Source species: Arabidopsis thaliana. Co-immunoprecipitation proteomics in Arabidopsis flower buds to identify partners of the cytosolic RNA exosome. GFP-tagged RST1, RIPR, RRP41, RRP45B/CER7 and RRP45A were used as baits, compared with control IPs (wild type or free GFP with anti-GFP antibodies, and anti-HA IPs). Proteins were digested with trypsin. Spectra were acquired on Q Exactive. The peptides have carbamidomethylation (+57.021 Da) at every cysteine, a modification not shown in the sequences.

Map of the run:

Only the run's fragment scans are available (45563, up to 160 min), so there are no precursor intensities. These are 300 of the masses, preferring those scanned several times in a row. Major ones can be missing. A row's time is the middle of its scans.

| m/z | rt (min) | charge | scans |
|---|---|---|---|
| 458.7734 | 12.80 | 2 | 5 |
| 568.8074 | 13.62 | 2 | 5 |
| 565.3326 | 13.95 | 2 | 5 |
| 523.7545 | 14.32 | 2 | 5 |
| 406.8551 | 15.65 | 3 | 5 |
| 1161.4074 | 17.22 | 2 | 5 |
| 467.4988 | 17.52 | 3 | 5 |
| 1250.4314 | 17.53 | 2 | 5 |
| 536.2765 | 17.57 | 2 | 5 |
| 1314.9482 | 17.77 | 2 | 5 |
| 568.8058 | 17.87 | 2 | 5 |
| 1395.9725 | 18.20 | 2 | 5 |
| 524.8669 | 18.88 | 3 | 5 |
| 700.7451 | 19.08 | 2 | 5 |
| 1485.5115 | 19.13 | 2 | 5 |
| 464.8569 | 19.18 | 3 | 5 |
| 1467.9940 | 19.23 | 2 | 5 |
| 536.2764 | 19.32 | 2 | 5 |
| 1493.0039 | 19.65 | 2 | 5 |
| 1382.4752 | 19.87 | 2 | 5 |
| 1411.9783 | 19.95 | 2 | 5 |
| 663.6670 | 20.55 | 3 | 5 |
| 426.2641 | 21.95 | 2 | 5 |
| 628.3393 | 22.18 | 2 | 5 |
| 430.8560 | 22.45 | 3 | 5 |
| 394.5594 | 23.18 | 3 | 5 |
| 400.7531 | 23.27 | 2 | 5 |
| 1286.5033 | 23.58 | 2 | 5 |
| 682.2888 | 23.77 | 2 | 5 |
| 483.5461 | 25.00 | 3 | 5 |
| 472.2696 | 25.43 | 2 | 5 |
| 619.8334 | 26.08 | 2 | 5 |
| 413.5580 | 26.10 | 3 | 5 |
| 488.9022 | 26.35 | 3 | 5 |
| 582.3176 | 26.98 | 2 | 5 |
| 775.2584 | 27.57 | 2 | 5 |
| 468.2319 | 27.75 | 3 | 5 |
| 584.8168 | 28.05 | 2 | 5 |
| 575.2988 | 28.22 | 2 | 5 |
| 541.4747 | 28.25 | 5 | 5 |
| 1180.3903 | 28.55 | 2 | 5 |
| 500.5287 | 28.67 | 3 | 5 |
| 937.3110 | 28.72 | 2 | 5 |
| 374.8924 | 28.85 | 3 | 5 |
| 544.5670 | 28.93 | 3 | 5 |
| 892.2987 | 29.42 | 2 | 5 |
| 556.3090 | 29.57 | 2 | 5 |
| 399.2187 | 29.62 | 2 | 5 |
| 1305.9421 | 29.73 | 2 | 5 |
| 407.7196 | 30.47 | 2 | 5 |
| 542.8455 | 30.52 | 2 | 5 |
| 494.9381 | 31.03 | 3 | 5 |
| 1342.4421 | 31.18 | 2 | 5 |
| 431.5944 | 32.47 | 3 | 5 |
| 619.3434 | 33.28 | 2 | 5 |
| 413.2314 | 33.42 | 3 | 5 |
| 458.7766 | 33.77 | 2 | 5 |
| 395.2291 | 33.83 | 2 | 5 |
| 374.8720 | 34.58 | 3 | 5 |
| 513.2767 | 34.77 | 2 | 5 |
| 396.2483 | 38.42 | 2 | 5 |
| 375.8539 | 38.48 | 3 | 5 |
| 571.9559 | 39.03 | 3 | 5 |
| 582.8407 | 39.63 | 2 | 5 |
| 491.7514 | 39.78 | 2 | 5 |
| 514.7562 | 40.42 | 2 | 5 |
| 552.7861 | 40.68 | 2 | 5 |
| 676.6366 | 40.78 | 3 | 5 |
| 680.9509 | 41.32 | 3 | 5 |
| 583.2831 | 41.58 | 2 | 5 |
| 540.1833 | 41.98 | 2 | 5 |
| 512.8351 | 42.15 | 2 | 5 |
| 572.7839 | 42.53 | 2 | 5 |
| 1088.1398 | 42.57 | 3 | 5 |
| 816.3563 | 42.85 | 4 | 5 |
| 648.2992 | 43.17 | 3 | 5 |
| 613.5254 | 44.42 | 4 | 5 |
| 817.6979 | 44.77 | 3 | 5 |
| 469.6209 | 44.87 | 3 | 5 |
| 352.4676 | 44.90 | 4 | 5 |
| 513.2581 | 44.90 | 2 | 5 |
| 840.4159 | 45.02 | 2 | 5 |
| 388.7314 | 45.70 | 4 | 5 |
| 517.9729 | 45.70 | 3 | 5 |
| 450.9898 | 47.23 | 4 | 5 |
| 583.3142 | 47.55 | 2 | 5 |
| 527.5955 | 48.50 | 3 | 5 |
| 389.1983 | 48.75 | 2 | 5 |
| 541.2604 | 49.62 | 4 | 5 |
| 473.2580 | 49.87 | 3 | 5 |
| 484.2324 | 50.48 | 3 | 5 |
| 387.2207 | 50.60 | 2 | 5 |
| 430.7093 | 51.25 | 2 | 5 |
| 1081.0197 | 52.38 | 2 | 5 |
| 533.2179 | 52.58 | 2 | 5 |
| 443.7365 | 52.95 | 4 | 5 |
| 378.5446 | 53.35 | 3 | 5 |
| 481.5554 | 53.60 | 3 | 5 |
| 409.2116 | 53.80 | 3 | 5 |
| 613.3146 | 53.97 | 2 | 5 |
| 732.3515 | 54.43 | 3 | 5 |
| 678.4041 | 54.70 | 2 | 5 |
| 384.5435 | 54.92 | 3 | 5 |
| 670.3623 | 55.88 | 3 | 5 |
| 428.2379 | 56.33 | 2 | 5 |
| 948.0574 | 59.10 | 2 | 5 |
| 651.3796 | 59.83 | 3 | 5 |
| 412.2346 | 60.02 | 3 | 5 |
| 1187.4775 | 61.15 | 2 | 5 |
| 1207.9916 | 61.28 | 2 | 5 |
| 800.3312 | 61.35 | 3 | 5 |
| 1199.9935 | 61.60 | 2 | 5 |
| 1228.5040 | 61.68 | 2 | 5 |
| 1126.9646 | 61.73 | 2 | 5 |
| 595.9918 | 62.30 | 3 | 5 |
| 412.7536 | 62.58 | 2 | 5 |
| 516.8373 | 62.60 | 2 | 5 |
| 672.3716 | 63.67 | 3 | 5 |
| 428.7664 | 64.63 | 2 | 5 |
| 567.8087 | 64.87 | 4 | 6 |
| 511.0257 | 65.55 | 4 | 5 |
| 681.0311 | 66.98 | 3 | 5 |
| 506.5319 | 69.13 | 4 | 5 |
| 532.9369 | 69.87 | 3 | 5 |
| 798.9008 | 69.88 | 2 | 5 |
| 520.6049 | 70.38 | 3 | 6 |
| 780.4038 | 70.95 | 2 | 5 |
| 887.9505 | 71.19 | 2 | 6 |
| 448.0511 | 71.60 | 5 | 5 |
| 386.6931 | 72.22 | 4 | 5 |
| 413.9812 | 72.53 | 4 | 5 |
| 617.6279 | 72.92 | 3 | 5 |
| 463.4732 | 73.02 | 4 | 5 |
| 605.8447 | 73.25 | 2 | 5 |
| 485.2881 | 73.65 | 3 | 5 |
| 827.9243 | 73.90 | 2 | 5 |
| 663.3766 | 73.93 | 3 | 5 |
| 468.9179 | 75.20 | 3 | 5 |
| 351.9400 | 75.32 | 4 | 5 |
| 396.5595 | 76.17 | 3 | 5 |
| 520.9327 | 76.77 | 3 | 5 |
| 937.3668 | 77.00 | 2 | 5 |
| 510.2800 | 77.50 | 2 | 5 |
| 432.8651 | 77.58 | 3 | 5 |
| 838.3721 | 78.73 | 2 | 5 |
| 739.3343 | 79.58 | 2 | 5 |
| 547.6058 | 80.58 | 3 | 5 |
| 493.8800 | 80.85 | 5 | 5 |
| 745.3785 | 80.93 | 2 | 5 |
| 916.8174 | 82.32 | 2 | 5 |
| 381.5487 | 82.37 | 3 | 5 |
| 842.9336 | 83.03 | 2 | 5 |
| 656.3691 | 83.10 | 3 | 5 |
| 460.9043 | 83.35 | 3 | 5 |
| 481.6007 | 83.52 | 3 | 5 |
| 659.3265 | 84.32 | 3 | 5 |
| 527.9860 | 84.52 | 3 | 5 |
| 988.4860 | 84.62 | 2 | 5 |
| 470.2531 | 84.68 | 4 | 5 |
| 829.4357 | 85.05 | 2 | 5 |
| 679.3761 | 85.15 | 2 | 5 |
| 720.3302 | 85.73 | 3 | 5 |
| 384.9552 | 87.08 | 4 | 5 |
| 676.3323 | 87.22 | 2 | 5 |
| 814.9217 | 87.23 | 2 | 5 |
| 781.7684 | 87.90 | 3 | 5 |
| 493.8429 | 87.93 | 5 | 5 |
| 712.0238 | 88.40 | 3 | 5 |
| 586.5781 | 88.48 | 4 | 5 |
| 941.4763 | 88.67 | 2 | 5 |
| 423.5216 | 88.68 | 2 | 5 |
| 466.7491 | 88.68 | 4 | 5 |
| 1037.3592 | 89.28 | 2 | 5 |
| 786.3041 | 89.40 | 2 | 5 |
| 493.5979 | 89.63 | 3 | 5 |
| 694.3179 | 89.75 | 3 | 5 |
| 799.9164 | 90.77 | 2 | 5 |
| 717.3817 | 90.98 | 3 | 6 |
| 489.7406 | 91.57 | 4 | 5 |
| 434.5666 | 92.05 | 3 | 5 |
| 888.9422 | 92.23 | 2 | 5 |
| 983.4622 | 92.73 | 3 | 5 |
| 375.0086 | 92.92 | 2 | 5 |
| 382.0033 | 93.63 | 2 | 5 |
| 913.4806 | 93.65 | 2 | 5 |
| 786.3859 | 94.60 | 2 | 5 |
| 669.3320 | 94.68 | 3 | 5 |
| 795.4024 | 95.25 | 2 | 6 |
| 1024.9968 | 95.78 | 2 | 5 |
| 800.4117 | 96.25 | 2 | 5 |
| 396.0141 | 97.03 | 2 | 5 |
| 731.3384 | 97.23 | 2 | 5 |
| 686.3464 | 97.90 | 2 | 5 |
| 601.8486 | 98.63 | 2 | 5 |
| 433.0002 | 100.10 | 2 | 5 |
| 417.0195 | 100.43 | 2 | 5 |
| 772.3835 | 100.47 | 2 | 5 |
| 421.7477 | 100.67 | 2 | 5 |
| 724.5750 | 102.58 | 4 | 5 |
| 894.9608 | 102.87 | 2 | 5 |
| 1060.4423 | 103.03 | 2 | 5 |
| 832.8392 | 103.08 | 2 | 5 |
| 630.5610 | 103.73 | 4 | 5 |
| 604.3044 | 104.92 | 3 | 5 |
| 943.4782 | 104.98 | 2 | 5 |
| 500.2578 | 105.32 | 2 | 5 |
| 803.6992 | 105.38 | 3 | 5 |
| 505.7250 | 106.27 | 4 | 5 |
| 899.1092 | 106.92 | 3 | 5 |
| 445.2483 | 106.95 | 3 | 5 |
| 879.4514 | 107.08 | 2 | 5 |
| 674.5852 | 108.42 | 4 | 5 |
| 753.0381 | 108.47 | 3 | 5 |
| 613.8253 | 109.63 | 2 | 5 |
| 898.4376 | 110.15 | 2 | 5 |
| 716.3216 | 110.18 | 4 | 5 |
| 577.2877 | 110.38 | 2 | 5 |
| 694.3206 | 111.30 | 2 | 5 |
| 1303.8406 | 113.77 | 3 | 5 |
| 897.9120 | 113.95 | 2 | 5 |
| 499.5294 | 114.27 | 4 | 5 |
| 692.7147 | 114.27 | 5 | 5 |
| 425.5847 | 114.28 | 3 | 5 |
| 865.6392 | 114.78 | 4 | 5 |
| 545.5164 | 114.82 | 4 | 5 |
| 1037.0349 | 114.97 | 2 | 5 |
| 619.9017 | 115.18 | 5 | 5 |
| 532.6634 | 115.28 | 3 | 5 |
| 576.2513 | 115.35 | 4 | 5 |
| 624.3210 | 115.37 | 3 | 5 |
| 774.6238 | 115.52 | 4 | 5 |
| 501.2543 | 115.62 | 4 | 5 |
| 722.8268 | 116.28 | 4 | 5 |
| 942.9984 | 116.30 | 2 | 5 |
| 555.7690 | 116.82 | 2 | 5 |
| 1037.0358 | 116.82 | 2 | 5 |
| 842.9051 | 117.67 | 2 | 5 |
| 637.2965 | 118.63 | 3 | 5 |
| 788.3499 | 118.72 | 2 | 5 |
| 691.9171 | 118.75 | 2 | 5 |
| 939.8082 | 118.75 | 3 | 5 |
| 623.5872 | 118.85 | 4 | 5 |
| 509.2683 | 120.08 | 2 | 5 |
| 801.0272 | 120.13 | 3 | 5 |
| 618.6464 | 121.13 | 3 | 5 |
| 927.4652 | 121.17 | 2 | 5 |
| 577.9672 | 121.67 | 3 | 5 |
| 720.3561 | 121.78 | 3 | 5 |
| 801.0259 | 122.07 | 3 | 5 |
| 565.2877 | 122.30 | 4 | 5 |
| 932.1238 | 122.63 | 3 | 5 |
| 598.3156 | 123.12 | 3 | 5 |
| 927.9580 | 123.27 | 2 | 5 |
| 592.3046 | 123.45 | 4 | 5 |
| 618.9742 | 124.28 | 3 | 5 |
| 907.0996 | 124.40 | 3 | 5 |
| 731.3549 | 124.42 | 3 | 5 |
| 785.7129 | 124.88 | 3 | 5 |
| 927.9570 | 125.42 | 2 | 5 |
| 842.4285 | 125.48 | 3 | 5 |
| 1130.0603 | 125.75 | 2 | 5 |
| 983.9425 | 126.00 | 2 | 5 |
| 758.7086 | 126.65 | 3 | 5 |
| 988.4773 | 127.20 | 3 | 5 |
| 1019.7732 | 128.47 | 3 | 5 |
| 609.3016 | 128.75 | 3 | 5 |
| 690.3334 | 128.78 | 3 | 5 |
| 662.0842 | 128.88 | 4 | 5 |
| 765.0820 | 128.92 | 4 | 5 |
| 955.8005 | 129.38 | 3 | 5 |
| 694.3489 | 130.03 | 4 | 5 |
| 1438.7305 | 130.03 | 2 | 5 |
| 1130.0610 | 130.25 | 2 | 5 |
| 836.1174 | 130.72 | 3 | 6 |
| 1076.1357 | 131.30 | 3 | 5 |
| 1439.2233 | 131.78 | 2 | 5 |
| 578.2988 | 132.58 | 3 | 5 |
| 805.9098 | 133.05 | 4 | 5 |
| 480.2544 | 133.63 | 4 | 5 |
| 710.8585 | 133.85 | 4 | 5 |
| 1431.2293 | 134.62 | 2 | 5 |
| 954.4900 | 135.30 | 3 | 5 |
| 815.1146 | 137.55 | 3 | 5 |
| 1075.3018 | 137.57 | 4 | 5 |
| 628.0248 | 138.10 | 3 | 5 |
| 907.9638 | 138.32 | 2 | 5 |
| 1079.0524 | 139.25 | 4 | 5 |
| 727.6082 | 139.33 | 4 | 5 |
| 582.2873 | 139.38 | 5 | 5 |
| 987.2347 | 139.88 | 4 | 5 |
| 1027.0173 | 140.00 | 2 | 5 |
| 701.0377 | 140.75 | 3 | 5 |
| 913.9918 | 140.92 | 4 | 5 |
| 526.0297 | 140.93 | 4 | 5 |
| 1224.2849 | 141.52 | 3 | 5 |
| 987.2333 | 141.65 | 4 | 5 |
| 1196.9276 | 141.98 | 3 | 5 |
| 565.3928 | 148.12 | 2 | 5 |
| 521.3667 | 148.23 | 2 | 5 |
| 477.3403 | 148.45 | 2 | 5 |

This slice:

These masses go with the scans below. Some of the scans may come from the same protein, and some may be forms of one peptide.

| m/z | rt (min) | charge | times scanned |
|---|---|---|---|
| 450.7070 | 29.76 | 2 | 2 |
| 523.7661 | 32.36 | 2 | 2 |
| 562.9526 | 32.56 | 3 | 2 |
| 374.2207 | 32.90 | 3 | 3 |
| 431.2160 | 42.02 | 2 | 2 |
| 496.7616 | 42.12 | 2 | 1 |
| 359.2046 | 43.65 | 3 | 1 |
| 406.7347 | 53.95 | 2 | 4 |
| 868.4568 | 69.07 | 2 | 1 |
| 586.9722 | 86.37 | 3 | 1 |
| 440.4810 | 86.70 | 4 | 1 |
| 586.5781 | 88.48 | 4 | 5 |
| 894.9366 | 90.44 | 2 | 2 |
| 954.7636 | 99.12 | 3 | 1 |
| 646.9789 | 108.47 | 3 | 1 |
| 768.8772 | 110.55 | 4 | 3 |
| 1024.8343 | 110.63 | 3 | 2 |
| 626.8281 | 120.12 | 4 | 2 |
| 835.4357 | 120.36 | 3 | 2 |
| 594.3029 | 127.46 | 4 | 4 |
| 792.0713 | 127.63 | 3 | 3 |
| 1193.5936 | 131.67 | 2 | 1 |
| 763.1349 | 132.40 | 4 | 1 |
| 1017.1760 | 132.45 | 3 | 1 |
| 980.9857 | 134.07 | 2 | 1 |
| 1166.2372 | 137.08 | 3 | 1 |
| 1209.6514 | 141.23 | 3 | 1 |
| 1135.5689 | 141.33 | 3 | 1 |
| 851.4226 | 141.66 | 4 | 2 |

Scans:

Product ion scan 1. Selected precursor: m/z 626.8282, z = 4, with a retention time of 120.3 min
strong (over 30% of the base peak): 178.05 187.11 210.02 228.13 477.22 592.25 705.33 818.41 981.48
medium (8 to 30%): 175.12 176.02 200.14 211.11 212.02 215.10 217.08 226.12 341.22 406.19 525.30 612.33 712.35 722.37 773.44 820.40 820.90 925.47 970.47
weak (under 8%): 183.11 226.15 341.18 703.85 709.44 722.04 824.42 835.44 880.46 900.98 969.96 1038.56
Assigned peaks: 175.12 -> y1; 200.14 -> a2; 211.11 -> b2-NH3; 217.08 -> SE internal; 226.15 -> PK internal; 228.13 -> b2; 341.18 -> PKD internal; 341.22 -> b3; 406.19 -> y3; 477.22 -> y4; 525.30 -> PKDLA internal; 592.25 -> y5; 703.85 -> y12-NH3 2+; 705.33 -> y6; 712.35 -> y12 2+; 818.41 -> y7; 820.40 -> y14 2+; 820.90 -> y14 2+ iso1; 969.96 -> y17 2+; 970.47 -> y17 2+ iso1; 981.48 -> y8
Call: LNIPKDLASEEANKYLIDACAR
Assignment confidence: very strong, 99%
From: Lysine--tRNA ligase, cytoplasmic (At3g11710, Q9ZPI1)

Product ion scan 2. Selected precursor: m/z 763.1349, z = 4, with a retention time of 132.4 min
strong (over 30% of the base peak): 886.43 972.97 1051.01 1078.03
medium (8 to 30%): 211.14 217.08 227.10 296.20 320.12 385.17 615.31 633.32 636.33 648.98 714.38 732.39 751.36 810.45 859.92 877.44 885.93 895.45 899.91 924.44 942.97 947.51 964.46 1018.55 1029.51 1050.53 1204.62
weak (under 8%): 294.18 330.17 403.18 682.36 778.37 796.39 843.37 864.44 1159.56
Assigned peaks: 211.14 -> PL internal; 227.10 -> PE internal; 296.20 -> b3-H2O; 320.12 -> FGD internal; 615.31 -> b6-H2O; 633.32 -> b6; 648.98 -> y15 3+; 682.36 -> y5; 714.38 -> b7-H2O; 732.39 -> b7; 810.45 -> y6; 859.92 -> y13 2+; 877.44 -> b8-H2O; 895.45 -> b8; 924.44 -> y14 2+; 947.51 -> y7; 964.46 -> y15-NH3 2+; 972.97 -> y15 2+; 1018.55 -> y8; 1029.51 -> y16 2+; 1078.03 -> y17 2+; 1159.56 -> y18 2+; 1204.62 -> y9
Call: VTLFGDVYPLPEEQQEWAHKQYMLK
Assignment confidence: very strong, 99%
From: CREG-like beta-barrel domain-containing protein (AN1_LOCUS4265, A0A654EI43)

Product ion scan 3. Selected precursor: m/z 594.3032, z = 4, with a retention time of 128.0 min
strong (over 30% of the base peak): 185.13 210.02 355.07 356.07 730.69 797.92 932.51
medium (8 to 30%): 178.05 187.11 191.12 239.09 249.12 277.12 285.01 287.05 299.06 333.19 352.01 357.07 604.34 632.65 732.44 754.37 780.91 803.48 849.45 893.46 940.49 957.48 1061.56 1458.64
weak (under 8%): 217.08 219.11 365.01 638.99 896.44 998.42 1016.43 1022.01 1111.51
Assigned peaks: 185.13 -> b2; 333.19 -> y2; 604.34 -> y5; 730.69 -> y19 3+; 732.44 -> y6; 754.37 -> y20 3+; 780.91 -> y14 2+; 803.48 -> y7; 849.45 -> y15 2+; 932.51 -> y8; 957.48 -> y17 2+; 1022.01 -> y18 2+; 1061.56 -> y9
Call: LAFEESHGVETLEEAKSALWK
Assignment confidence: very strong, 99%
From: CREG-like beta-barrel domain-containing protein (AN1_LOCUS4265, A0A654EI43)

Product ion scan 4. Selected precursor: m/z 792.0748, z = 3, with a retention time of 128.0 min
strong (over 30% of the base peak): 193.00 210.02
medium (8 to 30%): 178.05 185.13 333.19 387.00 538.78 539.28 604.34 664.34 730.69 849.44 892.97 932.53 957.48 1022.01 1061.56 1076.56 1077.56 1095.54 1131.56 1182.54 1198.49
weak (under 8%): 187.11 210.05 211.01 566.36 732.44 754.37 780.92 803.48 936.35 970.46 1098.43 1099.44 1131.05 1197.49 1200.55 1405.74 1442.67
Same neutral mass as scan 3, in a different charge state and at about the same time. The peaks in common include scan 3's y7, y8, y9, y14 2+, y15 2+, y17 2+, y18 2+ and y19 3+.
Assigned peaks: 185.13 -> b2; 333.19 -> y2; 604.34 -> y5; 730.69 -> y19 3+; 732.44 -> y6; 780.92 -> y14 2+; 803.48 -> y7; 849.44 -> y15 2+; 892.97 -> y16 2+; 932.53 -> y8; 957.48 -> y17 2+; 970.46 -> b9; 1022.01 -> y18 2+; 1061.56 -> y9; 1095.54 -> y19 2+; 1131.05 -> y20 2+; 1131.56 -> y20 2+ iso1; 1182.54 -> b11-H2O; 1200.55 -> b11; 1442.67 -> b13
Call: LAFEESHGVETLEEAKSALWK
Assignment confidence: strong, 90%
From: CREG-like beta-barrel domain-containing protein (AN1_LOCUS4265, A0A654EI43)

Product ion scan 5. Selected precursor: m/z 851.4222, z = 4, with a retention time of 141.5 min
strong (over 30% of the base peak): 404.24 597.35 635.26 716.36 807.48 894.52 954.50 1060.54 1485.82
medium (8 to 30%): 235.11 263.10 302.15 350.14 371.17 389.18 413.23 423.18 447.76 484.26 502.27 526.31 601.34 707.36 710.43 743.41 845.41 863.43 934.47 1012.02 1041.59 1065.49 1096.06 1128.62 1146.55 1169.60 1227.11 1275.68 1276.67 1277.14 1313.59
Assigned peaks: 235.11 -> FS internal; 263.10 -> DF internal; 302.15 -> PFG internal; 350.14 -> b3; 389.18 -> PFGS internal; 404.24 -> y7 2+; 413.23 -> y3; 423.18 -> PMGH internal; 447.76 -> y8 2+; 502.27 -> PFGSL internal; 526.31 -> y4; 597.35 -> y5; 601.34 -> PFGSLV internal; 635.26 -> PDPMGH internal; 707.36 -> y19 3+; 710.43 -> y6; 743.41 -> y13 2+; 807.48 -> y7; 894.52 -> y8; 954.50 -> y17 2+; 1012.02 -> y18 2+; 1041.59 -> y9; 1060.54 -> y19 2+; 1065.49 -> b10; 1096.06 -> y20 2+; 1128.62 -> y10; 1169.60 -> y21 2+; 1227.11 -> y22 2+; 1275.68 -> y11; 1485.82 -> y13
Call: EGYPFGSLVDFAPDPMGHPIFSFSPLAIHTR
Assignment confidence: very strong, 99%
From: CREG-like beta-barrel domain-containing protein (AN1_LOCUS4265, A0A654EI43)

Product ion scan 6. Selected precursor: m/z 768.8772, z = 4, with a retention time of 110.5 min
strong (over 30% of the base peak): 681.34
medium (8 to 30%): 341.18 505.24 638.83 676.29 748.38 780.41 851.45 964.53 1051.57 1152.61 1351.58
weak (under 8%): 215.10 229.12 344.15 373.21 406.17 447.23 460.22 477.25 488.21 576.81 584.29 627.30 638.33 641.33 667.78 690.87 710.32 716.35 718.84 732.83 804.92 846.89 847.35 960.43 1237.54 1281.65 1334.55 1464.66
Assigned peaks: 215.10 -> DV internal; 229.12 -> ID internal; 341.18 -> y7 2+; 344.15 -> DVE internal; 373.21 -> TSLA internal; 406.17 -> b4; 447.23 -> y5; 477.25 -> a5; 488.21 -> b5-NH3; 505.24 -> b5; 576.81 -> y12 2+; 584.29 -> y6; 641.33 -> y13 2+; 667.78 -> b13-NH3 2+; 676.29 -> b13 2+; 681.34 -> y7; 690.87 -> y14 2+; 732.83 -> b14 2+; 748.38 -> y15 2+; 780.41 -> y8; 804.92 -> y16 2+; 846.89 -> b16 2+; 851.45 -> y9; 964.53 -> y10; 1051.57 -> y11; 1152.61 -> y12; 1237.54 -> b12; 1281.65 -> y13; 1334.55 -> b13-NH3; 1351.58 -> b13; 1464.66 -> b14
Call: FGSNVSGEKDSENIIDVETSLAVPHGGGTR
Assignment confidence: very strong, 99%
From: CREG-like beta-barrel domain-containing protein (AN1_LOCUS4265, A0A654EI43)

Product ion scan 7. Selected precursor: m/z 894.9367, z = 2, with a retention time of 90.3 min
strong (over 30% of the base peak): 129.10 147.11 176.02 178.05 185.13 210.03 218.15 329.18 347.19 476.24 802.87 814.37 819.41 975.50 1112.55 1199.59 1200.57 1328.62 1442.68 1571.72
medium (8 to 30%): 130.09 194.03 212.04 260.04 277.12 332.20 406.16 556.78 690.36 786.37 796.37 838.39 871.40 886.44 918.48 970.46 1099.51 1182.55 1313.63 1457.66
Relative to scan 3, the neutral mass is about 585.32 Da lighter. The peaks in common include scan 3's b2. Shifted by that mass, divided by the ion's charge: scan 3's y6 to 147.11 (y1 here), y7 to 218.15 (y2 here), y8 to 347.19 (y3 here), y9 to 476.24 (y4 here), y15 2+ to 556.78 (y10 2+ here).
Assigned peaks: 129.10 -> y1-H2O; 130.09 -> y1-NH3; 147.11 -> y1; 185.13 -> b2; 218.15 -> y2; 277.12 -> FE internal; 329.18 -> y3-H2O; 332.20 -> b3; 347.19 -> y3; 406.16 -> FEE internal; 476.24 -> y4; 556.78 -> y10 2+; 690.36 -> y6; 786.37 -> b14 2+; 796.37 -> b7-H2O; 802.87 -> y14 2+; 814.37 -> b7; 819.41 -> y7; 838.39 -> y15 2+; 871.40 -> b8; 918.48 -> y8; 970.46 -> b9; 975.50 -> y9; 1099.51 -> b10; 1112.55 -> y10; 1182.55 -> b11-H2O; 1199.59 -> y11; 1313.63 -> b12; 1328.62 -> y12; 1442.68 -> b13; 1457.66 -> y13; 1571.72 -> b14
Call: LAFEESHGVETLEEAK
Assignment confidence: very strong, 99%
From: CREG-like beta-barrel domain-containing protein (AN1_LOCUS4265, A0A654EI43)

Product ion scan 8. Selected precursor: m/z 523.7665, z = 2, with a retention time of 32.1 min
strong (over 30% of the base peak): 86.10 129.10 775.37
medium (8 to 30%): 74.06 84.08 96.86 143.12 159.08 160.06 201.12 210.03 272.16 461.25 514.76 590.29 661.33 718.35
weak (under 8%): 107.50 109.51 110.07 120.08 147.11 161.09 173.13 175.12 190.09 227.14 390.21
Assigned peaks: 74.06 -> a1; 86.10 -> imm L/I; 159.08 -> b2; 175.12 -> y1; 272.16 -> b3; 390.21 -> y3; 461.25 -> y4; 514.76 -> parent-H2O 2+; 590.29 -> y5; 661.33 -> y6; 718.35 -> y7; 775.37 -> y8
Call: TGLGGAEASQR
Assignment confidence: very strong, 99%
From: Auxin efflux carrier component 3 (PIN3, Q9S7Z8)

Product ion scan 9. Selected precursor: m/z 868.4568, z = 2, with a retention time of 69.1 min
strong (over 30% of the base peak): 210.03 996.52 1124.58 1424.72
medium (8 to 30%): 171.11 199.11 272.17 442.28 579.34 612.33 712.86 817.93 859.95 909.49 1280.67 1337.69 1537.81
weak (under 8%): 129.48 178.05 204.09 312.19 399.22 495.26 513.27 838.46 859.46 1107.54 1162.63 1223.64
Assigned peaks: 171.11 -> a2; 199.11 -> b2; 272.17 -> y2; 312.19 -> b3; 399.22 -> b4; 442.28 -> y4; 513.27 -> b6; 579.34 -> y5; 612.33 -> b7; 712.86 -> y15 2+; 817.93 -> y17 2+; 838.46 -> y8; 859.46 -> parent-H2O 2+; 859.95 -> parent-NH3 2+; 909.49 -> y9; 996.52 -> y10; 1107.54 -> y11-NH3; 1124.58 -> y11; 1223.64 -> y12; 1280.67 -> y13; 1337.69 -> y14; 1424.72 -> y15; 1537.81 -> y16
Call: TPISGGVQSATSAHGLPR
Assignment confidence: very strong, 99%
From: CREG-like beta-barrel domain-containing protein (AN1_LOCUS4265, A0A654EI43)

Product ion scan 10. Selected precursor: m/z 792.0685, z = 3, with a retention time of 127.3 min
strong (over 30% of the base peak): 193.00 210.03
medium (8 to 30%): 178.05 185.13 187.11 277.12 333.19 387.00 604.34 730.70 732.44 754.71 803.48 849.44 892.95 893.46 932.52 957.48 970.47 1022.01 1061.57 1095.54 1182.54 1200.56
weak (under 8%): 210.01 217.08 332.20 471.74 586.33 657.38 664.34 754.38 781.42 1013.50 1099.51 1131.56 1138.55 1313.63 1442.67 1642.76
The same neutral mass as scan 3, at another charge. The peaks in common include that scan's y7, y8, y9, y15 2+, y17 2+, y18 2+, y19 3+ and y20 3+.
Assigned peaks: 185.13 -> b2; 217.08 -> ES internal; 277.12 -> FE internal; 332.20 -> b3; 333.19 -> y2; 586.33 -> y5-H2O; 604.34 -> y5; 730.70 -> y19 3+; 732.44 -> y6; 754.38 -> y20 3+; 754.71 -> y20 3+ iso1; 803.48 -> y7; 849.44 -> y15 2+; 892.95 -> y16 2+; 932.52 -> y8; 957.48 -> y17 2+; 970.47 -> b9; 1013.50 -> y18-NH3 2+; 1022.01 -> y18 2+; 1061.57 -> y9; 1095.54 -> y19 2+; 1099.51 -> b10; 1182.54 -> b11-H2O; 1200.56 -> b11; 1313.63 -> b12; 1442.67 -> b13; 1642.76 -> b15
Call: LAFEESHGVETLEEAKSALWK
Assignment confidence: very strong, 99%
From: CREG-like beta-barrel domain-containing protein (AN1_LOCUS4265, A0A654EI43)

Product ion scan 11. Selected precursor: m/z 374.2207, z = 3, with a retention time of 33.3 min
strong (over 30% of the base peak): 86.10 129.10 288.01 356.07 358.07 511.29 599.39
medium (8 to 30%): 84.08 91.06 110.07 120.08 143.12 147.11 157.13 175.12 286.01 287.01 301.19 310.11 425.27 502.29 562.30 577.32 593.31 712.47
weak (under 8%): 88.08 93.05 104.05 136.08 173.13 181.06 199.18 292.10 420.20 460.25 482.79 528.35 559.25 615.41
Assigned peaks: 84.08 -> imm K-NH3; 86.10 -> imm L/I; 110.07 -> imm H; 129.10 -> a2; 147.11 -> y1; 301.19 -> y3; 310.11 -> GDH internal; 425.27 -> y8 2+; 482.79 -> y9 2+; 502.29 -> y10-H2O 2+; 511.29 -> y10 2+; 528.35 -> y5; 593.31 -> b6; 599.39 -> y6; 712.47 -> y7
Call: VGDHLAVKGPK
Assignment confidence: very strong, 99%
From: NADH--cytochrome b5 reductase 1 (CBR1, Q9ZNT1)

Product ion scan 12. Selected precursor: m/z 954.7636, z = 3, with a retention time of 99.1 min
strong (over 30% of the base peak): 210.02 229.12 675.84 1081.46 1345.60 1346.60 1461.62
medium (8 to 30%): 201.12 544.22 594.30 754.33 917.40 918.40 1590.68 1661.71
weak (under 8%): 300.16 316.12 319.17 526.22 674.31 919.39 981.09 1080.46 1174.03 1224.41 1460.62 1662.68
Assigned peaks: none
Call: unidentified

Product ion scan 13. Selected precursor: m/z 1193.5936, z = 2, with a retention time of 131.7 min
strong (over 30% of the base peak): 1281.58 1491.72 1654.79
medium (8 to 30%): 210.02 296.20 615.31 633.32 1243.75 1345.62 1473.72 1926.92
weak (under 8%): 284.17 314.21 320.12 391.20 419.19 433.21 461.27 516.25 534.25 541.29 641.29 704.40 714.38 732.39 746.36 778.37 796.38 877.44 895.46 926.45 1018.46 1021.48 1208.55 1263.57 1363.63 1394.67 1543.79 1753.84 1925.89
Against scan 2, this peptide measures about 663.34 Da lighter. Recurring here: that scan's b6, b7 and b8. Moved by the same mass, divided by the ion's charge: scan 2's y7 to 284.17 (y2 here), y9 to 541.29 (y4 here), y15 2+ to 641.29 (y10 2+ here), y17 2+ to 746.36 (y12 2+ here).
Assigned peaks: 284.17 -> y2; 296.20 -> b3-H2O; 314.21 -> b3; 320.12 -> FGD internal; 419.19 -> FGDV internal; 433.21 -> LFGD internal; 461.27 -> b4; 541.29 -> y4; 615.31 -> b6-H2O; 633.32 -> b6; 641.29 -> y10 2+; 704.40 -> a7; 714.38 -> b7-H2O; 732.39 -> b7; 746.36 -> y12 2+; 877.44 -> y14 2+; 895.46 -> b8; 926.45 -> y7; 1263.57 -> y10-H2O; 1281.58 -> y10; 1394.67 -> y11; 1473.72 -> y12-H2O; 1491.72 -> y12; 1654.79 -> y13; 1753.84 -> y14; 1925.89 -> y16
Call: VTLFGDVYPLPEEQQEWAHK
Assignment confidence: very strong, 99%
From: CREG-like beta-barrel domain-containing protein (AN1_LOCUS4265, A0A654EI43)

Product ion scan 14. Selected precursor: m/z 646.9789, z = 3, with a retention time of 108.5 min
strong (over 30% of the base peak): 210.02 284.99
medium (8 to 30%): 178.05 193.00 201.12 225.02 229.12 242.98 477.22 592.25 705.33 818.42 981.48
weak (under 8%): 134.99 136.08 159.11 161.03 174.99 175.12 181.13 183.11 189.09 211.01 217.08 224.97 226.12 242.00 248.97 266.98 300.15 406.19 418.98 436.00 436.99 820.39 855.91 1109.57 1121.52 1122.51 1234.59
Relative to scan 1, this peptide measures about 565.37 Da lighter. Recurring here: that scan's y1, y3, y4, y5, y6, y7, y8 and y14 2+.
Assigned peaks: 136.08 -> imm Y; 175.12 -> y1; 201.12 -> a2; 229.12 -> b2; 300.15 -> b3; 406.19 -> y3; 477.22 -> y4; 592.25 -> y5; 705.33 -> y6; 818.42 -> y7; 820.39 -> y14 2+; 855.91 -> y15 2+; 981.48 -> y8; 1109.57 -> y9; 1234.59 -> b11
Call: DLASEEANKYLIDACAR
Assignment confidence: very strong, 99%
From: Lysine--tRNA ligase, cytoplasmic (At3g11710, Q9ZPI1)

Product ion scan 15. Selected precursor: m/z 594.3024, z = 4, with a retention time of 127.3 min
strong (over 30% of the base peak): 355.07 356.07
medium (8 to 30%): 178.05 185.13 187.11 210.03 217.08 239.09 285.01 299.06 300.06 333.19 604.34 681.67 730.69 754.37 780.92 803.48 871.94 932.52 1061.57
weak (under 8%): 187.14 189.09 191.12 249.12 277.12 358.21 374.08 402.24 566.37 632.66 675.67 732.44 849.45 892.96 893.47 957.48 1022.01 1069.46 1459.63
Same neutral mass as scan 10, in a different charge state and at about the same time. Shared peaks include scan 10's y8, y9, y15 2+, y16 2+, y17 2+, y18 2+, y19 3+ and y20 3+.
Assigned peaks: 185.13 -> b2; 333.19 -> y2; 358.21 -> y6-NH3 2+; 402.24 -> y7 2+; 604.34 -> y5; 681.67 -> y18 3+; 730.69 -> y19 3+; 732.44 -> y6; 754.37 -> y20 3+; 780.92 -> y14 2+; 803.48 -> y7; 849.45 -> y15 2+; 892.96 -> y16 2+; 893.47 -> y16 2+ iso1; 932.52 -> y8; 957.48 -> y17 2+; 1022.01 -> y18 2+; 1061.57 -> y9
Call: LAFEESHGVETLEEAKSALWK
Assignment confidence: very strong, 99%
From: CREG-like beta-barrel domain-containing protein (AN1_LOCUS4265, A0A654EI43)

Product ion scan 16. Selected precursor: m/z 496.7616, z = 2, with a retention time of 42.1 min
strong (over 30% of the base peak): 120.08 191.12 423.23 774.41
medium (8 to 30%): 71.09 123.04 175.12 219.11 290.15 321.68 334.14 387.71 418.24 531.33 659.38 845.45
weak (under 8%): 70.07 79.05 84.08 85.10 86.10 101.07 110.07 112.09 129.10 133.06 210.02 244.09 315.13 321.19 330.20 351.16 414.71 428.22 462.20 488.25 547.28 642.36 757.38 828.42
Assigned peaks: 84.08 -> imm K-NH3; 86.10 -> imm L/I; 101.07 -> imm Q; 112.09 -> imm R-NH3; 120.08 -> imm F; 175.12 -> y1; 191.12 -> a2; 219.11 -> b2; 244.09 -> DQ internal; 290.15 -> y2; 315.13 -> ADQ internal; 321.19 -> y5-H2O 2+; 321.68 -> y5-NH3 2+; 330.20 -> y5 2+; 334.14 -> b3; 387.71 -> y6 2+; 414.71 -> y7-NH3 2+; 418.24 -> y3; 423.23 -> y7 2+; 462.20 -> b4; 488.25 -> parent-NH3 2+; 531.33 -> y4; 642.36 -> y5-NH3; 659.38 -> y5; 757.38 -> y6-NH3; 774.41 -> y6; 828.42 -> y7-NH3; 845.45 -> y7
Call: FADQLKDR
Assignment confidence: very strong, 99%
From: Lysine--tRNA ligase, cytoplasmic (At3g11710, Q9ZPI1)

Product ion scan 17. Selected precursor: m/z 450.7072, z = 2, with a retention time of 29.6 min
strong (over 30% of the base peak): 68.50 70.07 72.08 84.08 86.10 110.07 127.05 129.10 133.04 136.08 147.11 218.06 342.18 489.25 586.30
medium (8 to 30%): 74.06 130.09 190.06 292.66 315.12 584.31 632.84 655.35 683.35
Assigned peaks: 70.07 -> imm P; 84.08 -> imm K-NH3; 129.10 -> y1-H2O; 130.09 -> y1-NH3; 133.04 -> a1; 147.11 -> y1; 190.06 -> a2; 218.06 -> b2; 315.12 -> b3; 342.18 -> y6 2+; 489.25 -> y4; 586.30 -> y5; 683.35 -> y6
Call: CGPPPMNK
Assignment confidence: very strong, 99%
From: NADH--cytochrome b5 reductase 1 (CBR1, Q9ZNT1)

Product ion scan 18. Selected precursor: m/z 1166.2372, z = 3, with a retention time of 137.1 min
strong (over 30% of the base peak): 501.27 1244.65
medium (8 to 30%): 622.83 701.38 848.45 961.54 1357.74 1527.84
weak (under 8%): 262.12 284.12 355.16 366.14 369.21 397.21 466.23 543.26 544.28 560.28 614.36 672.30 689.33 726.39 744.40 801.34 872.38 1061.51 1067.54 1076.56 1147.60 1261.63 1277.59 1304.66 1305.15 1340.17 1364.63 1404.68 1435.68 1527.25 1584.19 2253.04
Assigned peaks: 262.12 -> FN internal; 284.12 -> PAD internal; 355.16 -> PQE internal; 397.21 -> LPAD internal; 501.27 -> y4; 543.26 -> b5-NH3; 544.28 -> PADIF internal; 560.28 -> b5; 614.36 -> y5; 622.83 -> y11 2+; 672.30 -> b6-NH3; 689.33 -> b6; 701.38 -> y6; 801.34 -> b7-NH3; 848.45 -> y7; 872.38 -> b8-NH3; 961.54 -> y8; 1076.56 -> y9; 1147.60 -> y10; 1244.65 -> y11; 1304.66 -> y24 2+; 1340.17 -> y25 2+; 1357.74 -> y12; 1404.68 -> y26 2+; 1527.84 -> y14; 2253.04 -> b21
Call: ALFNNEEASSESEDKNGFGLLPADIFSLPQEK
Assignment confidence: strong, 90%
From: CREG-like beta-barrel domain-containing protein (AN1_LOCUS4265, A0A654EI43)

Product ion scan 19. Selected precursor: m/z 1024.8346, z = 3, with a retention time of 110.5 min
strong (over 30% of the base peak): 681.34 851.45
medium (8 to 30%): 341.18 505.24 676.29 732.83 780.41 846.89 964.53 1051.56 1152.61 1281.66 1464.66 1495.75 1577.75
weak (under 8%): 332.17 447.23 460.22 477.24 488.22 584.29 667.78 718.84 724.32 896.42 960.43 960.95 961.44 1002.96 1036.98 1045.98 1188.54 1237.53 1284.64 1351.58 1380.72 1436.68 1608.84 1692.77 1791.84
Same neutral mass as scan 6, at another charge and at about the same time. The peaks in common include scan 6's y7, y7 2+, y8, y9, y10, y11, y12 and y13.
Assigned peaks: 332.17 -> y7-H2O 2+; 341.18 -> y7 2+; 447.23 -> y5; 477.24 -> a5; 488.22 -> b5-NH3; 505.24 -> b5; 584.29 -> y6; 667.78 -> b13-NH3 2+; 676.29 -> b13 2+; 681.34 -> y7; 724.32 -> b14-NH3 2+; 732.83 -> b14 2+; 780.41 -> y8; 846.89 -> b16 2+; 851.45 -> y9; 896.42 -> b17 2+; 960.95 -> b18 2+; 961.44 -> b18 2+ iso1; 964.53 -> y10; 1002.96 -> b19-NH3 2+; 1045.98 -> b20-H2O 2+; 1051.56 -> y11; 1152.61 -> y12; 1237.53 -> b12; 1281.66 -> y13; 1284.64 -> y25 2+; 1351.58 -> b13; 1380.72 -> y14; 1464.66 -> b14; 1495.75 -> y15; 1577.75 -> b15; 1608.84 -> y16; 1692.77 -> b16; 1791.84 -> b17
Call: FGSNVSGEKDSENIIDVETSLAVPHGGGTR
Assignment confidence: very strong, 99%
From: CREG-like beta-barrel domain-containing protein (AN1_LOCUS4265, A0A654EI43)

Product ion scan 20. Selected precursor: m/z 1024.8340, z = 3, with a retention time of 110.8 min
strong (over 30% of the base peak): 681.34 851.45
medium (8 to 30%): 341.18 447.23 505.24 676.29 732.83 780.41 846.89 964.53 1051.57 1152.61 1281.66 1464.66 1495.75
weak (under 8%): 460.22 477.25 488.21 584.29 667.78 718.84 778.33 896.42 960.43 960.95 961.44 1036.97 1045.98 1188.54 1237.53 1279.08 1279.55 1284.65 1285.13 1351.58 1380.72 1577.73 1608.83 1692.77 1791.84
Same neutral mass as scan 6, in a different charge state and at about the same time. Shared peaks include scan 6's y7, y7 2+, y8, y9, y10, y11, y12 and y13.
Assigned peaks: 341.18 -> y7 2+; 447.23 -> y5; 477.25 -> a5; 488.21 -> b5-NH3; 505.24 -> b5; 584.29 -> y6; 667.78 -> b13-NH3 2+; 676.29 -> b13 2+; 681.34 -> y7; 732.83 -> b14 2+; 778.33 -> b8; 780.41 -> y8; 846.89 -> b16 2+; 851.45 -> y9; 896.42 -> b17 2+; 960.95 -> b18 2+; 964.53 -> y10; 1045.98 -> b20-H2O 2+; 1051.57 -> y11; 1152.61 -> y12; 1237.53 -> b12; 1281.66 -> y13; 1351.58 -> b13; 1380.72 -> y14; 1464.66 -> b14; 1495.75 -> y15; 1577.73 -> b15; 1608.83 -> y16; 1692.77 -> b16; 1791.84 -> b17
Call: FGSNVSGEKDSENIIDVETSLAVPHGGGTR
Assignment confidence: very strong, 99%
From: CREG-like beta-barrel domain-containing protein (AN1_LOCUS4265, A0A654EI43)

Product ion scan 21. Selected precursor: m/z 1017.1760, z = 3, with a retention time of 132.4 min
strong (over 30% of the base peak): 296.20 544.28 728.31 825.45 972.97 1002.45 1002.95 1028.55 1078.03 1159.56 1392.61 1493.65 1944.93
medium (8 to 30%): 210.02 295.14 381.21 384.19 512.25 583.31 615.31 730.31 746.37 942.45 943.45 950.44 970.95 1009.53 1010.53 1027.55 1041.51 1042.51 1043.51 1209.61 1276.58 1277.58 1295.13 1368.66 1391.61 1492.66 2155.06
The same neutral mass as scan 2, at another charge and at about the same time. Shared peaks include that scan's y15 2+, y17 2+ and y18 2+.
Assigned peaks: 296.20 -> b3-H2O; 615.31 -> b6-H2O; 972.97 -> y15 2+; 1078.03 -> y17 2+; 1159.56 -> y18 2+; 1295.13 -> y21 2+; 1368.66 -> y22 2+; 1944.93 -> y15; 2155.06 -> y17
Call: VTLFGDVYPLPEEQQEWAHKQYMLK
Assignment confidence: weak, 60%
Lower-ranked matches: another sequence or form - weak, 40%
From: CREG-like beta-barrel domain-containing protein (AN1_LOCUS4265, A0A654EI43), if the peptide is right

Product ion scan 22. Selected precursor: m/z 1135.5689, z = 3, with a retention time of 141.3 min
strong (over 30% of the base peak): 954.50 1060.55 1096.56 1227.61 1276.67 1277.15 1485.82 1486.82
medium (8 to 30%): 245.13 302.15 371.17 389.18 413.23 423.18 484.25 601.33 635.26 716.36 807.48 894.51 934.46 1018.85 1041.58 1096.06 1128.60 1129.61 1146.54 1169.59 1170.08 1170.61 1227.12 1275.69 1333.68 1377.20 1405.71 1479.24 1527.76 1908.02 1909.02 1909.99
Assigned peaks: 302.15 -> PFG internal; 389.18 -> PFGS internal; 413.23 -> y3; 423.18 -> PMGH internal; 601.33 -> PFGSLV internal; 635.26 -> PDPMGH internal; 807.48 -> y7; 894.51 -> y8; 954.50 -> y17 2+; 1041.58 -> y9; 1060.55 -> y19 2+; 1096.06 -> y20 2+; 1096.56 -> y20 2+ iso1; 1128.60 -> y10; 1129.61 -> y10 iso1; 1169.59 -> y21 2+; 1170.08 -> y21 2+ iso1; 1227.12 -> y22 2+; 1227.61 -> y22 2+ iso1; 1275.69 -> y11; 1485.82 -> y13; 1486.82 -> y13 iso1; 1908.02 -> y17; 1909.02 -> y17 iso1
Call: EGYPFGSLVDFAPDPMGHPIFSFSPLAIHTR isolated at M+2
Assignment confidence: strong, 90%
From: CREG-like beta-barrel domain-containing protein (AN1_LOCUS4265, A0A654EI43)

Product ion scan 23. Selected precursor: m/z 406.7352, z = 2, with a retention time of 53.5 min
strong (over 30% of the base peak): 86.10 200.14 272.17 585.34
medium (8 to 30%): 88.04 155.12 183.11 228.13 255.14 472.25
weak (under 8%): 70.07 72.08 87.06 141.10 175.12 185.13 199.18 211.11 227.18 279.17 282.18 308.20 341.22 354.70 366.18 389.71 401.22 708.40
Assigned peaks: 70.07 -> imm P; 86.10 -> imm L/I; 87.06 -> a1; 175.12 -> y1; 185.13 -> LA internal; 199.18 -> IL-CO internal; 200.14 -> a2; 211.11 -> b2-NH3; 227.18 -> IL internal; 228.13 -> b2; 255.14 -> y2-NH3; 272.17 -> y2; 341.22 -> b3; 401.22 -> y3; 472.25 -> y4; 585.34 -> y5
Call: NILAEPR
Assignment confidence: very strong, 99%
From: CREG-like beta-barrel domain-containing protein (AN1_LOCUS4265, A0A654EI43)

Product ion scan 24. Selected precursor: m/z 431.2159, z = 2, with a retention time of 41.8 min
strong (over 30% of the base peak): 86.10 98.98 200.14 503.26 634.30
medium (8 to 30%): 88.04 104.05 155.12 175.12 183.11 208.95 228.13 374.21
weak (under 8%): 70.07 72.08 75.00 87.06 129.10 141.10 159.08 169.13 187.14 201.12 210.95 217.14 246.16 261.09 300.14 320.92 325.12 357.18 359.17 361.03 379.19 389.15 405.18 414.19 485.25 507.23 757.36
Assigned peaks: 86.10 -> imm L/I; 87.06 -> a1; 104.05 -> imm M; 175.12 -> y1; 200.14 -> a2; 228.13 -> b2; 246.16 -> y2; 261.09 -> ME internal; 357.18 -> y3-NH3; 359.17 -> b3; 374.21 -> y3; 389.15 -> MEQ internal; 485.25 -> y4-H2O; 503.26 -> y4; 634.30 -> y5
Call: NLMEQAR
Assignment confidence: very strong, 99%
From: CREG-like beta-barrel domain-containing protein (AN1_LOCUS4265, A0A654EI43)

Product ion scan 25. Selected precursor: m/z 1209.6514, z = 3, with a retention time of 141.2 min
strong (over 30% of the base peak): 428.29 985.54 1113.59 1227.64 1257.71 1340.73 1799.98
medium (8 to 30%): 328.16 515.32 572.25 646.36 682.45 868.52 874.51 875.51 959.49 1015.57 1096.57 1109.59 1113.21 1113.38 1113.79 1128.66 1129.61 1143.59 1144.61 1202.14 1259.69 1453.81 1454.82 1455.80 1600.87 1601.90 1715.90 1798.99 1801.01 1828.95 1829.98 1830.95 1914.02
Assigned peaks: 428.29 -> y4; 515.32 -> y5; 572.25 -> PTCVN internal; 646.36 -> y6; 682.45 -> b6; 868.52 -> b8; 985.54 -> y9; 1015.57 -> b9; 1096.57 -> y10-NH3; 1113.59 -> y10; 1128.66 -> b10; 1227.64 -> y11; 1257.71 -> b11; 1340.73 -> y12; 1453.81 -> y13; 1454.82 -> y13 iso1; 1455.80 -> b13; 1600.87 -> y14; 1798.99 -> y16; 1799.98 -> y16 iso1; 1828.95 -> b16
Call: LLDKLVGEFLEPTCVNPTFIINQPEIMSPLAK
Assignment confidence: very strong, 99%
From: Lysine--tRNA ligase, cytoplasmic (At3g11710, Q9ZPI1)

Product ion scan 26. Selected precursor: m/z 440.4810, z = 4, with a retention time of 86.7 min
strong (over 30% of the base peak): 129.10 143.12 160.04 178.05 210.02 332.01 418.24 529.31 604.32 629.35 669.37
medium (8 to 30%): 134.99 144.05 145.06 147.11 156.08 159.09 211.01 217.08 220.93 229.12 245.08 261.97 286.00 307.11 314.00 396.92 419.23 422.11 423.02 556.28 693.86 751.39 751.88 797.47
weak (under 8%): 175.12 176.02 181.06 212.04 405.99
Assigned peaks: 129.10 -> y1-H2O; 145.06 -> b2; 147.11 -> y1; 419.23 -> y4; 529.31 -> y9 2+; 556.28 -> y5; 629.35 -> y11 2+; 669.37 -> y6; 693.86 -> y12 2+; 751.39 -> y13 2+; 797.47 -> y7
Call: SGLDEAEFLKLHSNAK
Assignment confidence: very strong, 99%
From: Lysine--tRNA ligase, cytoplasmic (At3g11710, Q9ZPI1)

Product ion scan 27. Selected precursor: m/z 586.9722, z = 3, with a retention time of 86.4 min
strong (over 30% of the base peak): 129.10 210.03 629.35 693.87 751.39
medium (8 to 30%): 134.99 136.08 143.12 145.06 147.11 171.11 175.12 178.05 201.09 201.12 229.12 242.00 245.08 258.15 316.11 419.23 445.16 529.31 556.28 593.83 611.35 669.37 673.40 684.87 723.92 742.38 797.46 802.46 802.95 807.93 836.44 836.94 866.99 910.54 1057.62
The same neutral mass as scan 26, at another charge and at about the same time. The peaks in common include scan 26's y4, y5, y6, y7, y9 2+, y11 2+, y12 2+ and y13 2+.
Assigned peaks: 129.10 -> y1-H2O; 143.12 -> GL-CO internal; 145.06 -> b2; 147.11 -> y1; 171.11 -> GL internal; 201.09 -> EA internal; 201.12 -> y2-NH3; 229.12 -> LD internal; 245.08 -> DE internal; 258.15 -> b3; 316.11 -> DEA internal; 419.23 -> y4; 445.16 -> DEAE internal; 529.31 -> y9 2+; 556.28 -> y5; 593.83 -> y10 2+; 629.35 -> y11 2+; 669.37 -> y6; 684.87 -> y12-H2O 2+; 693.87 -> y12 2+; 742.38 -> y13-H2O 2+; 751.39 -> y13 2+; 797.46 -> y7; 807.93 -> y14 2+; 836.44 -> y15 2+; 836.94 -> y15 2+ iso1; 910.54 -> y8; 1057.62 -> y9
Call: SGLDEAEFLKLHSNAK
Assignment confidence: very strong, 99%
From: Lysine--tRNA ligase, cytoplasmic (At3g11710, Q9ZPI1)

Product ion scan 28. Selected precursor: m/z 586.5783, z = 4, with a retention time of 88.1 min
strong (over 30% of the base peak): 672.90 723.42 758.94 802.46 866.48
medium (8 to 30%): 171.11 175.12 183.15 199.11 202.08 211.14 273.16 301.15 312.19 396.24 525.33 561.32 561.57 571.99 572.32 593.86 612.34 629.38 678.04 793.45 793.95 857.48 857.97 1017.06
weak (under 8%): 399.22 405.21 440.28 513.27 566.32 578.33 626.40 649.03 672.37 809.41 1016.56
Relative to scan 9, this peptide measures about 607.39 Da heavier. Shared peaks include that scan's b2, b3, b4, b6 and b7. Moved by the same mass, divided by the ion's charge: scan 9's y15 2+ to 1016.56 (y21 2+ here).
Assigned peaks: 171.11 -> a2; 175.12 -> y1; 183.15 -> PI-CO internal; 199.11 -> b2; 202.08 -> SGG internal; 211.14 -> PI internal; 301.15 -> SGGV internal; 312.19 -> b3; 396.24 -> y11 3+; 399.22 -> b4; 440.28 -> y8 2+; 513.27 -> b6; 525.33 -> y10 2+; 561.32 -> y23 4+; 561.57 -> y23 4+ iso1; 593.86 -> y11 2+; 612.34 -> b7; 626.40 -> y6; 629.38 -> y12 2+; 649.03 -> y20 3+; 672.90 -> y13 2+; 678.04 -> y21 3+; 723.42 -> y14 2+; 758.94 -> y15 2+; 793.45 -> y16-H2O 2+; 793.95 -> y16-NH3 2+; 802.46 -> y16 2+; 809.41 -> b9-H2O; 857.48 -> y17-H2O 2+; 857.97 -> y17-NH3 2+; 866.48 -> y17 2+; 1016.56 -> y21 2+; 1017.06 -> y21 2+ iso1
Call: TPISGGVQSATSAHGLPRPALAVR
Assignment confidence: very strong, 99%
From: CREG-like beta-barrel domain-containing protein (AN1_LOCUS4265, A0A654EI43)

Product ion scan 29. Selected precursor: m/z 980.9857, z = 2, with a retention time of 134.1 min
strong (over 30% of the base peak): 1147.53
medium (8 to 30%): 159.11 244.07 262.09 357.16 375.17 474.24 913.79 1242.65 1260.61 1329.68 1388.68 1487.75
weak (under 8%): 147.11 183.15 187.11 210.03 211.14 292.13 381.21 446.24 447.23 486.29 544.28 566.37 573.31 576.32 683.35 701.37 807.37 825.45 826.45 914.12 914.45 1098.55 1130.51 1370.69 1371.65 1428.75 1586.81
Assigned peaks: 183.15 -> IP-CO internal; 211.14 -> IP internal; 244.07 -> b2-H2O; 262.09 -> b2; 357.16 -> b3-H2O; 375.17 -> b3; 446.24 -> a4; 447.23 -> y4; 474.24 -> b4; 573.31 -> b5; 683.35 -> b6-H2O; 701.37 -> b6; 807.37 -> y7; 1130.51 -> y10-NH3; 1147.53 -> y10; 1260.61 -> y11; 1371.65 -> y12-NH3; 1388.68 -> y12; 1487.75 -> y13; 1586.81 -> y14
Call: CTLVVQIPGWSCLSNAR
Assignment confidence: strong, 90%
From: CREG-like beta-barrel domain-containing protein (AN1_LOCUS4265, A0A654EI43)

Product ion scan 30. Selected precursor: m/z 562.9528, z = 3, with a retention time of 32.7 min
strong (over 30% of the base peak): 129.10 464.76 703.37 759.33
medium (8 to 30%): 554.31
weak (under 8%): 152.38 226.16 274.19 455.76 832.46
Assigned peaks: 226.16 -> PK internal; 274.19 -> y2; 455.76 -> y8-H2O 2+; 464.76 -> y8 2+; 703.37 -> y6; 759.33 -> b7
Call: RPSSTDDPKSNVEVR
Assignment confidence: weak, 60%
Lower-ranked matches: another sequence or form - weak, 40%
From: Dbj|BAA83359.1 (At5g52180, Q9LTK2), if the peptide is right

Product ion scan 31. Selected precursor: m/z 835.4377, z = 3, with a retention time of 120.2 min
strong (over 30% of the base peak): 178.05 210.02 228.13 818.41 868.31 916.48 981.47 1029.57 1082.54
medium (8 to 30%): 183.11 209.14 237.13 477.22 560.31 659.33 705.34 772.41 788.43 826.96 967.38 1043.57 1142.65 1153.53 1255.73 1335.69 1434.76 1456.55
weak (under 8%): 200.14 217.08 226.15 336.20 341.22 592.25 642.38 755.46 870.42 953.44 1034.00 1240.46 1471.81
Same neutral mass as scan 1, in a different charge state and at about the same time. Recurring here: scan 1's b2, b3, y4, y5, y6, y7 and y8.
Assigned peaks: 200.14 -> a2; 228.13 -> b2; 341.22 -> b3; 477.22 -> y4; 592.25 -> y5; 705.34 -> y6; 818.41 -> y7; 981.47 -> y8; 1034.00 -> y18 2+; 1082.54 -> y19 2+
Call: LNIPKDLASEEANKYLIDACAR
Assignment confidence: strong, 90%
From: Lysine--tRNA ligase, cytoplasmic (At3g11710, Q9ZPI1)
Likely interfering peptide: KATDLLLQLDSIQGR/2 at m/z 835.98, with 560.31 -> y5; 642.38 -> b6; 755.46 -> b7; 788.43 -> y7; 916.48 -> y8; 1029.57 -> y9; 1142.65 -> y10; 1255.73 -> y11; 1471.81 -> y13

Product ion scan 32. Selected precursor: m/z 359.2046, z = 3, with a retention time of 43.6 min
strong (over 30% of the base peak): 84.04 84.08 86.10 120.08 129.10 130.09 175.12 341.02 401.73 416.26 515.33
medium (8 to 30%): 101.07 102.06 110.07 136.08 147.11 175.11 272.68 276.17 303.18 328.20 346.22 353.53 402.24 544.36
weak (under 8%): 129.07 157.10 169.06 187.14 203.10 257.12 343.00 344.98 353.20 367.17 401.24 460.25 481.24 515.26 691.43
Assigned peaks: 84.04 -> imm Q-NH3; 84.08 -> imm K-NH3; 86.10 -> imm L/I; 101.07 -> a1; 120.08 -> imm F; 129.07 -> GA internal; 169.06 -> b2-NH3; 175.12 -> y1; 257.12 -> b3; 272.68 -> y4 2+; 276.17 -> FK internal; 303.18 -> y2; 346.22 -> y5 2+; 353.20 -> parent-H2O 3+; 353.53 -> parent-NH3 3+; 367.17 -> b4-H2O; 401.73 -> y6-NH3 2+; 416.26 -> y3; 544.36 -> y4; 691.43 -> y5
Call: QGAQFKIQR
Assignment confidence: very strong, 99%
From: CREG-like beta-barrel domain-containing protein (AN1_LOCUS4265, A0A654EI43)

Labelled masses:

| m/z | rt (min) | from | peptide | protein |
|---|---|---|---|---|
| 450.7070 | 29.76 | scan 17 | CGPPPMNK | CBR1 |
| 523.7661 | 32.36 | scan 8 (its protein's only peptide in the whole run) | TGLGGAEASQR | PIN3 (rests on one peptide) |
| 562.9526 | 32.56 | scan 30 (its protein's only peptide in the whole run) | RPSSTDDPKSNVEVR (uncertain) | Dbj|BAA83359.1 (Q9LTK2), if the peptide is right (rests on one peptide) |
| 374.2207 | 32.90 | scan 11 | VGDHLAVKGPK | CBR1 |
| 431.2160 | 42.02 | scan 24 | NLMEQAR | CREG-like beta-barrel domain-containing protein (A0A654EI43) |
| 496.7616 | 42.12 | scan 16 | FADQLKDR | At3g11710 |
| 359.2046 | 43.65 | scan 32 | QGAQFKIQR | CREG-like beta-barrel domain-containing protein (A0A654EI43) |
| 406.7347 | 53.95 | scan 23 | NILAEPR | CREG-like beta-barrel domain-containing protein (A0A654EI43) |
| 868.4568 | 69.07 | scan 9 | TPISGGVQSATSAHGLPR | CREG-like beta-barrel domain-containing protein (A0A654EI43) |
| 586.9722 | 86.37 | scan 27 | SGLDEAEFLKLHSNAK | At3g11710 |
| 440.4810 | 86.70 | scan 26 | SGLDEAEFLKLHSNAK | At3g11710 |
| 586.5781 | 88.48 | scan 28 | TPISGGVQSATSAHGLPRPALAVR | CREG-like beta-barrel domain-containing protein (A0A654EI43) |
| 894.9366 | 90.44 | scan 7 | LAFEESHGVETLEEAK | CREG-like beta-barrel domain-containing protein (A0A654EI43) |
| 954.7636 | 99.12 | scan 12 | unassigned | - |
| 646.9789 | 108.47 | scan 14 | DLASEEANKYLIDACAR | At3g11710 |
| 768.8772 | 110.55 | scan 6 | FGSNVSGEKDSENIIDVETSLAVPHGGGTR | CREG-like beta-barrel domain-containing protein (A0A654EI43) |
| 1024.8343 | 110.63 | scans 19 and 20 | FGSNVSGEKDSENIIDVETSLAVPHGGGTR | CREG-like beta-barrel domain-containing protein (A0A654EI43) |
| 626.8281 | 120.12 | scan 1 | LNIPKDLASEEANKYLIDACAR | At3g11710 |
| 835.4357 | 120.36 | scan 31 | LNIPKDLASEEANKYLIDACAR | At3g11710 |
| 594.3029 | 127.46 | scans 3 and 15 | LAFEESHGVETLEEAKSALWK | CREG-like beta-barrel domain-containing protein (A0A654EI43) |
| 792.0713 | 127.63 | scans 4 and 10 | LAFEESHGVETLEEAKSALWK | CREG-like beta-barrel domain-containing protein (A0A654EI43) |
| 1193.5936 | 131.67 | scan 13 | VTLFGDVYPLPEEQQEWAHK | CREG-like beta-barrel domain-containing protein (A0A654EI43) |
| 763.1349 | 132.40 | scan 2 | VTLFGDVYPLPEEQQEWAHKQYMLK | CREG-like beta-barrel domain-containing protein (A0A654EI43) |
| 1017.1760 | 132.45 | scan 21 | VTLFGDVYPLPEEQQEWAHKQYMLK (uncertain) | CREG-like beta-barrel domain-containing protein (A0A654EI43), if the peptide is right |
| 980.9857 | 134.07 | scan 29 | CTLVVQIPGWSCLSNAR | CREG-like beta-barrel domain-containing protein (A0A654EI43) |
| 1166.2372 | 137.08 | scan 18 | ALFNNEEASSESEDKNGFGLLPADIFSLPQEK | CREG-like beta-barrel domain-containing protein (A0A654EI43) |
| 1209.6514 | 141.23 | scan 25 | LLDKLVGEFLEPTCVNPTFIINQPEIMSPLAK | At3g11710 |
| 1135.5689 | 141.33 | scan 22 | EGYPFGSLVDFAPDPMGHPIFSFSPLAIHTR isolated at M+2 | CREG-like beta-barrel domain-containing protein (A0A654EI43) |
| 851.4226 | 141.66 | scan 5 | EGYPFGSLVDFAPDPMGHPIFSFSPLAIHTR | CREG-like beta-barrel domain-containing protein (A0A654EI43) |

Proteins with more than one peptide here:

- Scans 1, 14, 16, 25, 26, 27 and 31: 5 peptides of Lysine--tRNA ligase, cytoplasmic (At3g11710, Q9ZPI1). These scans cover residues 177-192, 442-463, 477-508 and 546-553 of its 626 residues.
- Scans 2, 3, 4, 5, 6, 7, 9, 10, 13, 15, 18, 19, 20, 22, 23, 24, 28, 29 and 32: 13 peptides of CREG-like beta-barrel domain-containing protein (AN1_LOCUS4265, A0A654EI43). These scans cover residues 62-123, 129-159, 175-254 and 351-380 of its 392 residues. Scan 21 may belong here too.
- Scans 11 and 17: 2 peptides of NADH--cytochrome b5 reductase 1 (CBR1, Q9ZNT1). These scans cover residues 133-143 and 255-262 of its 281 residues.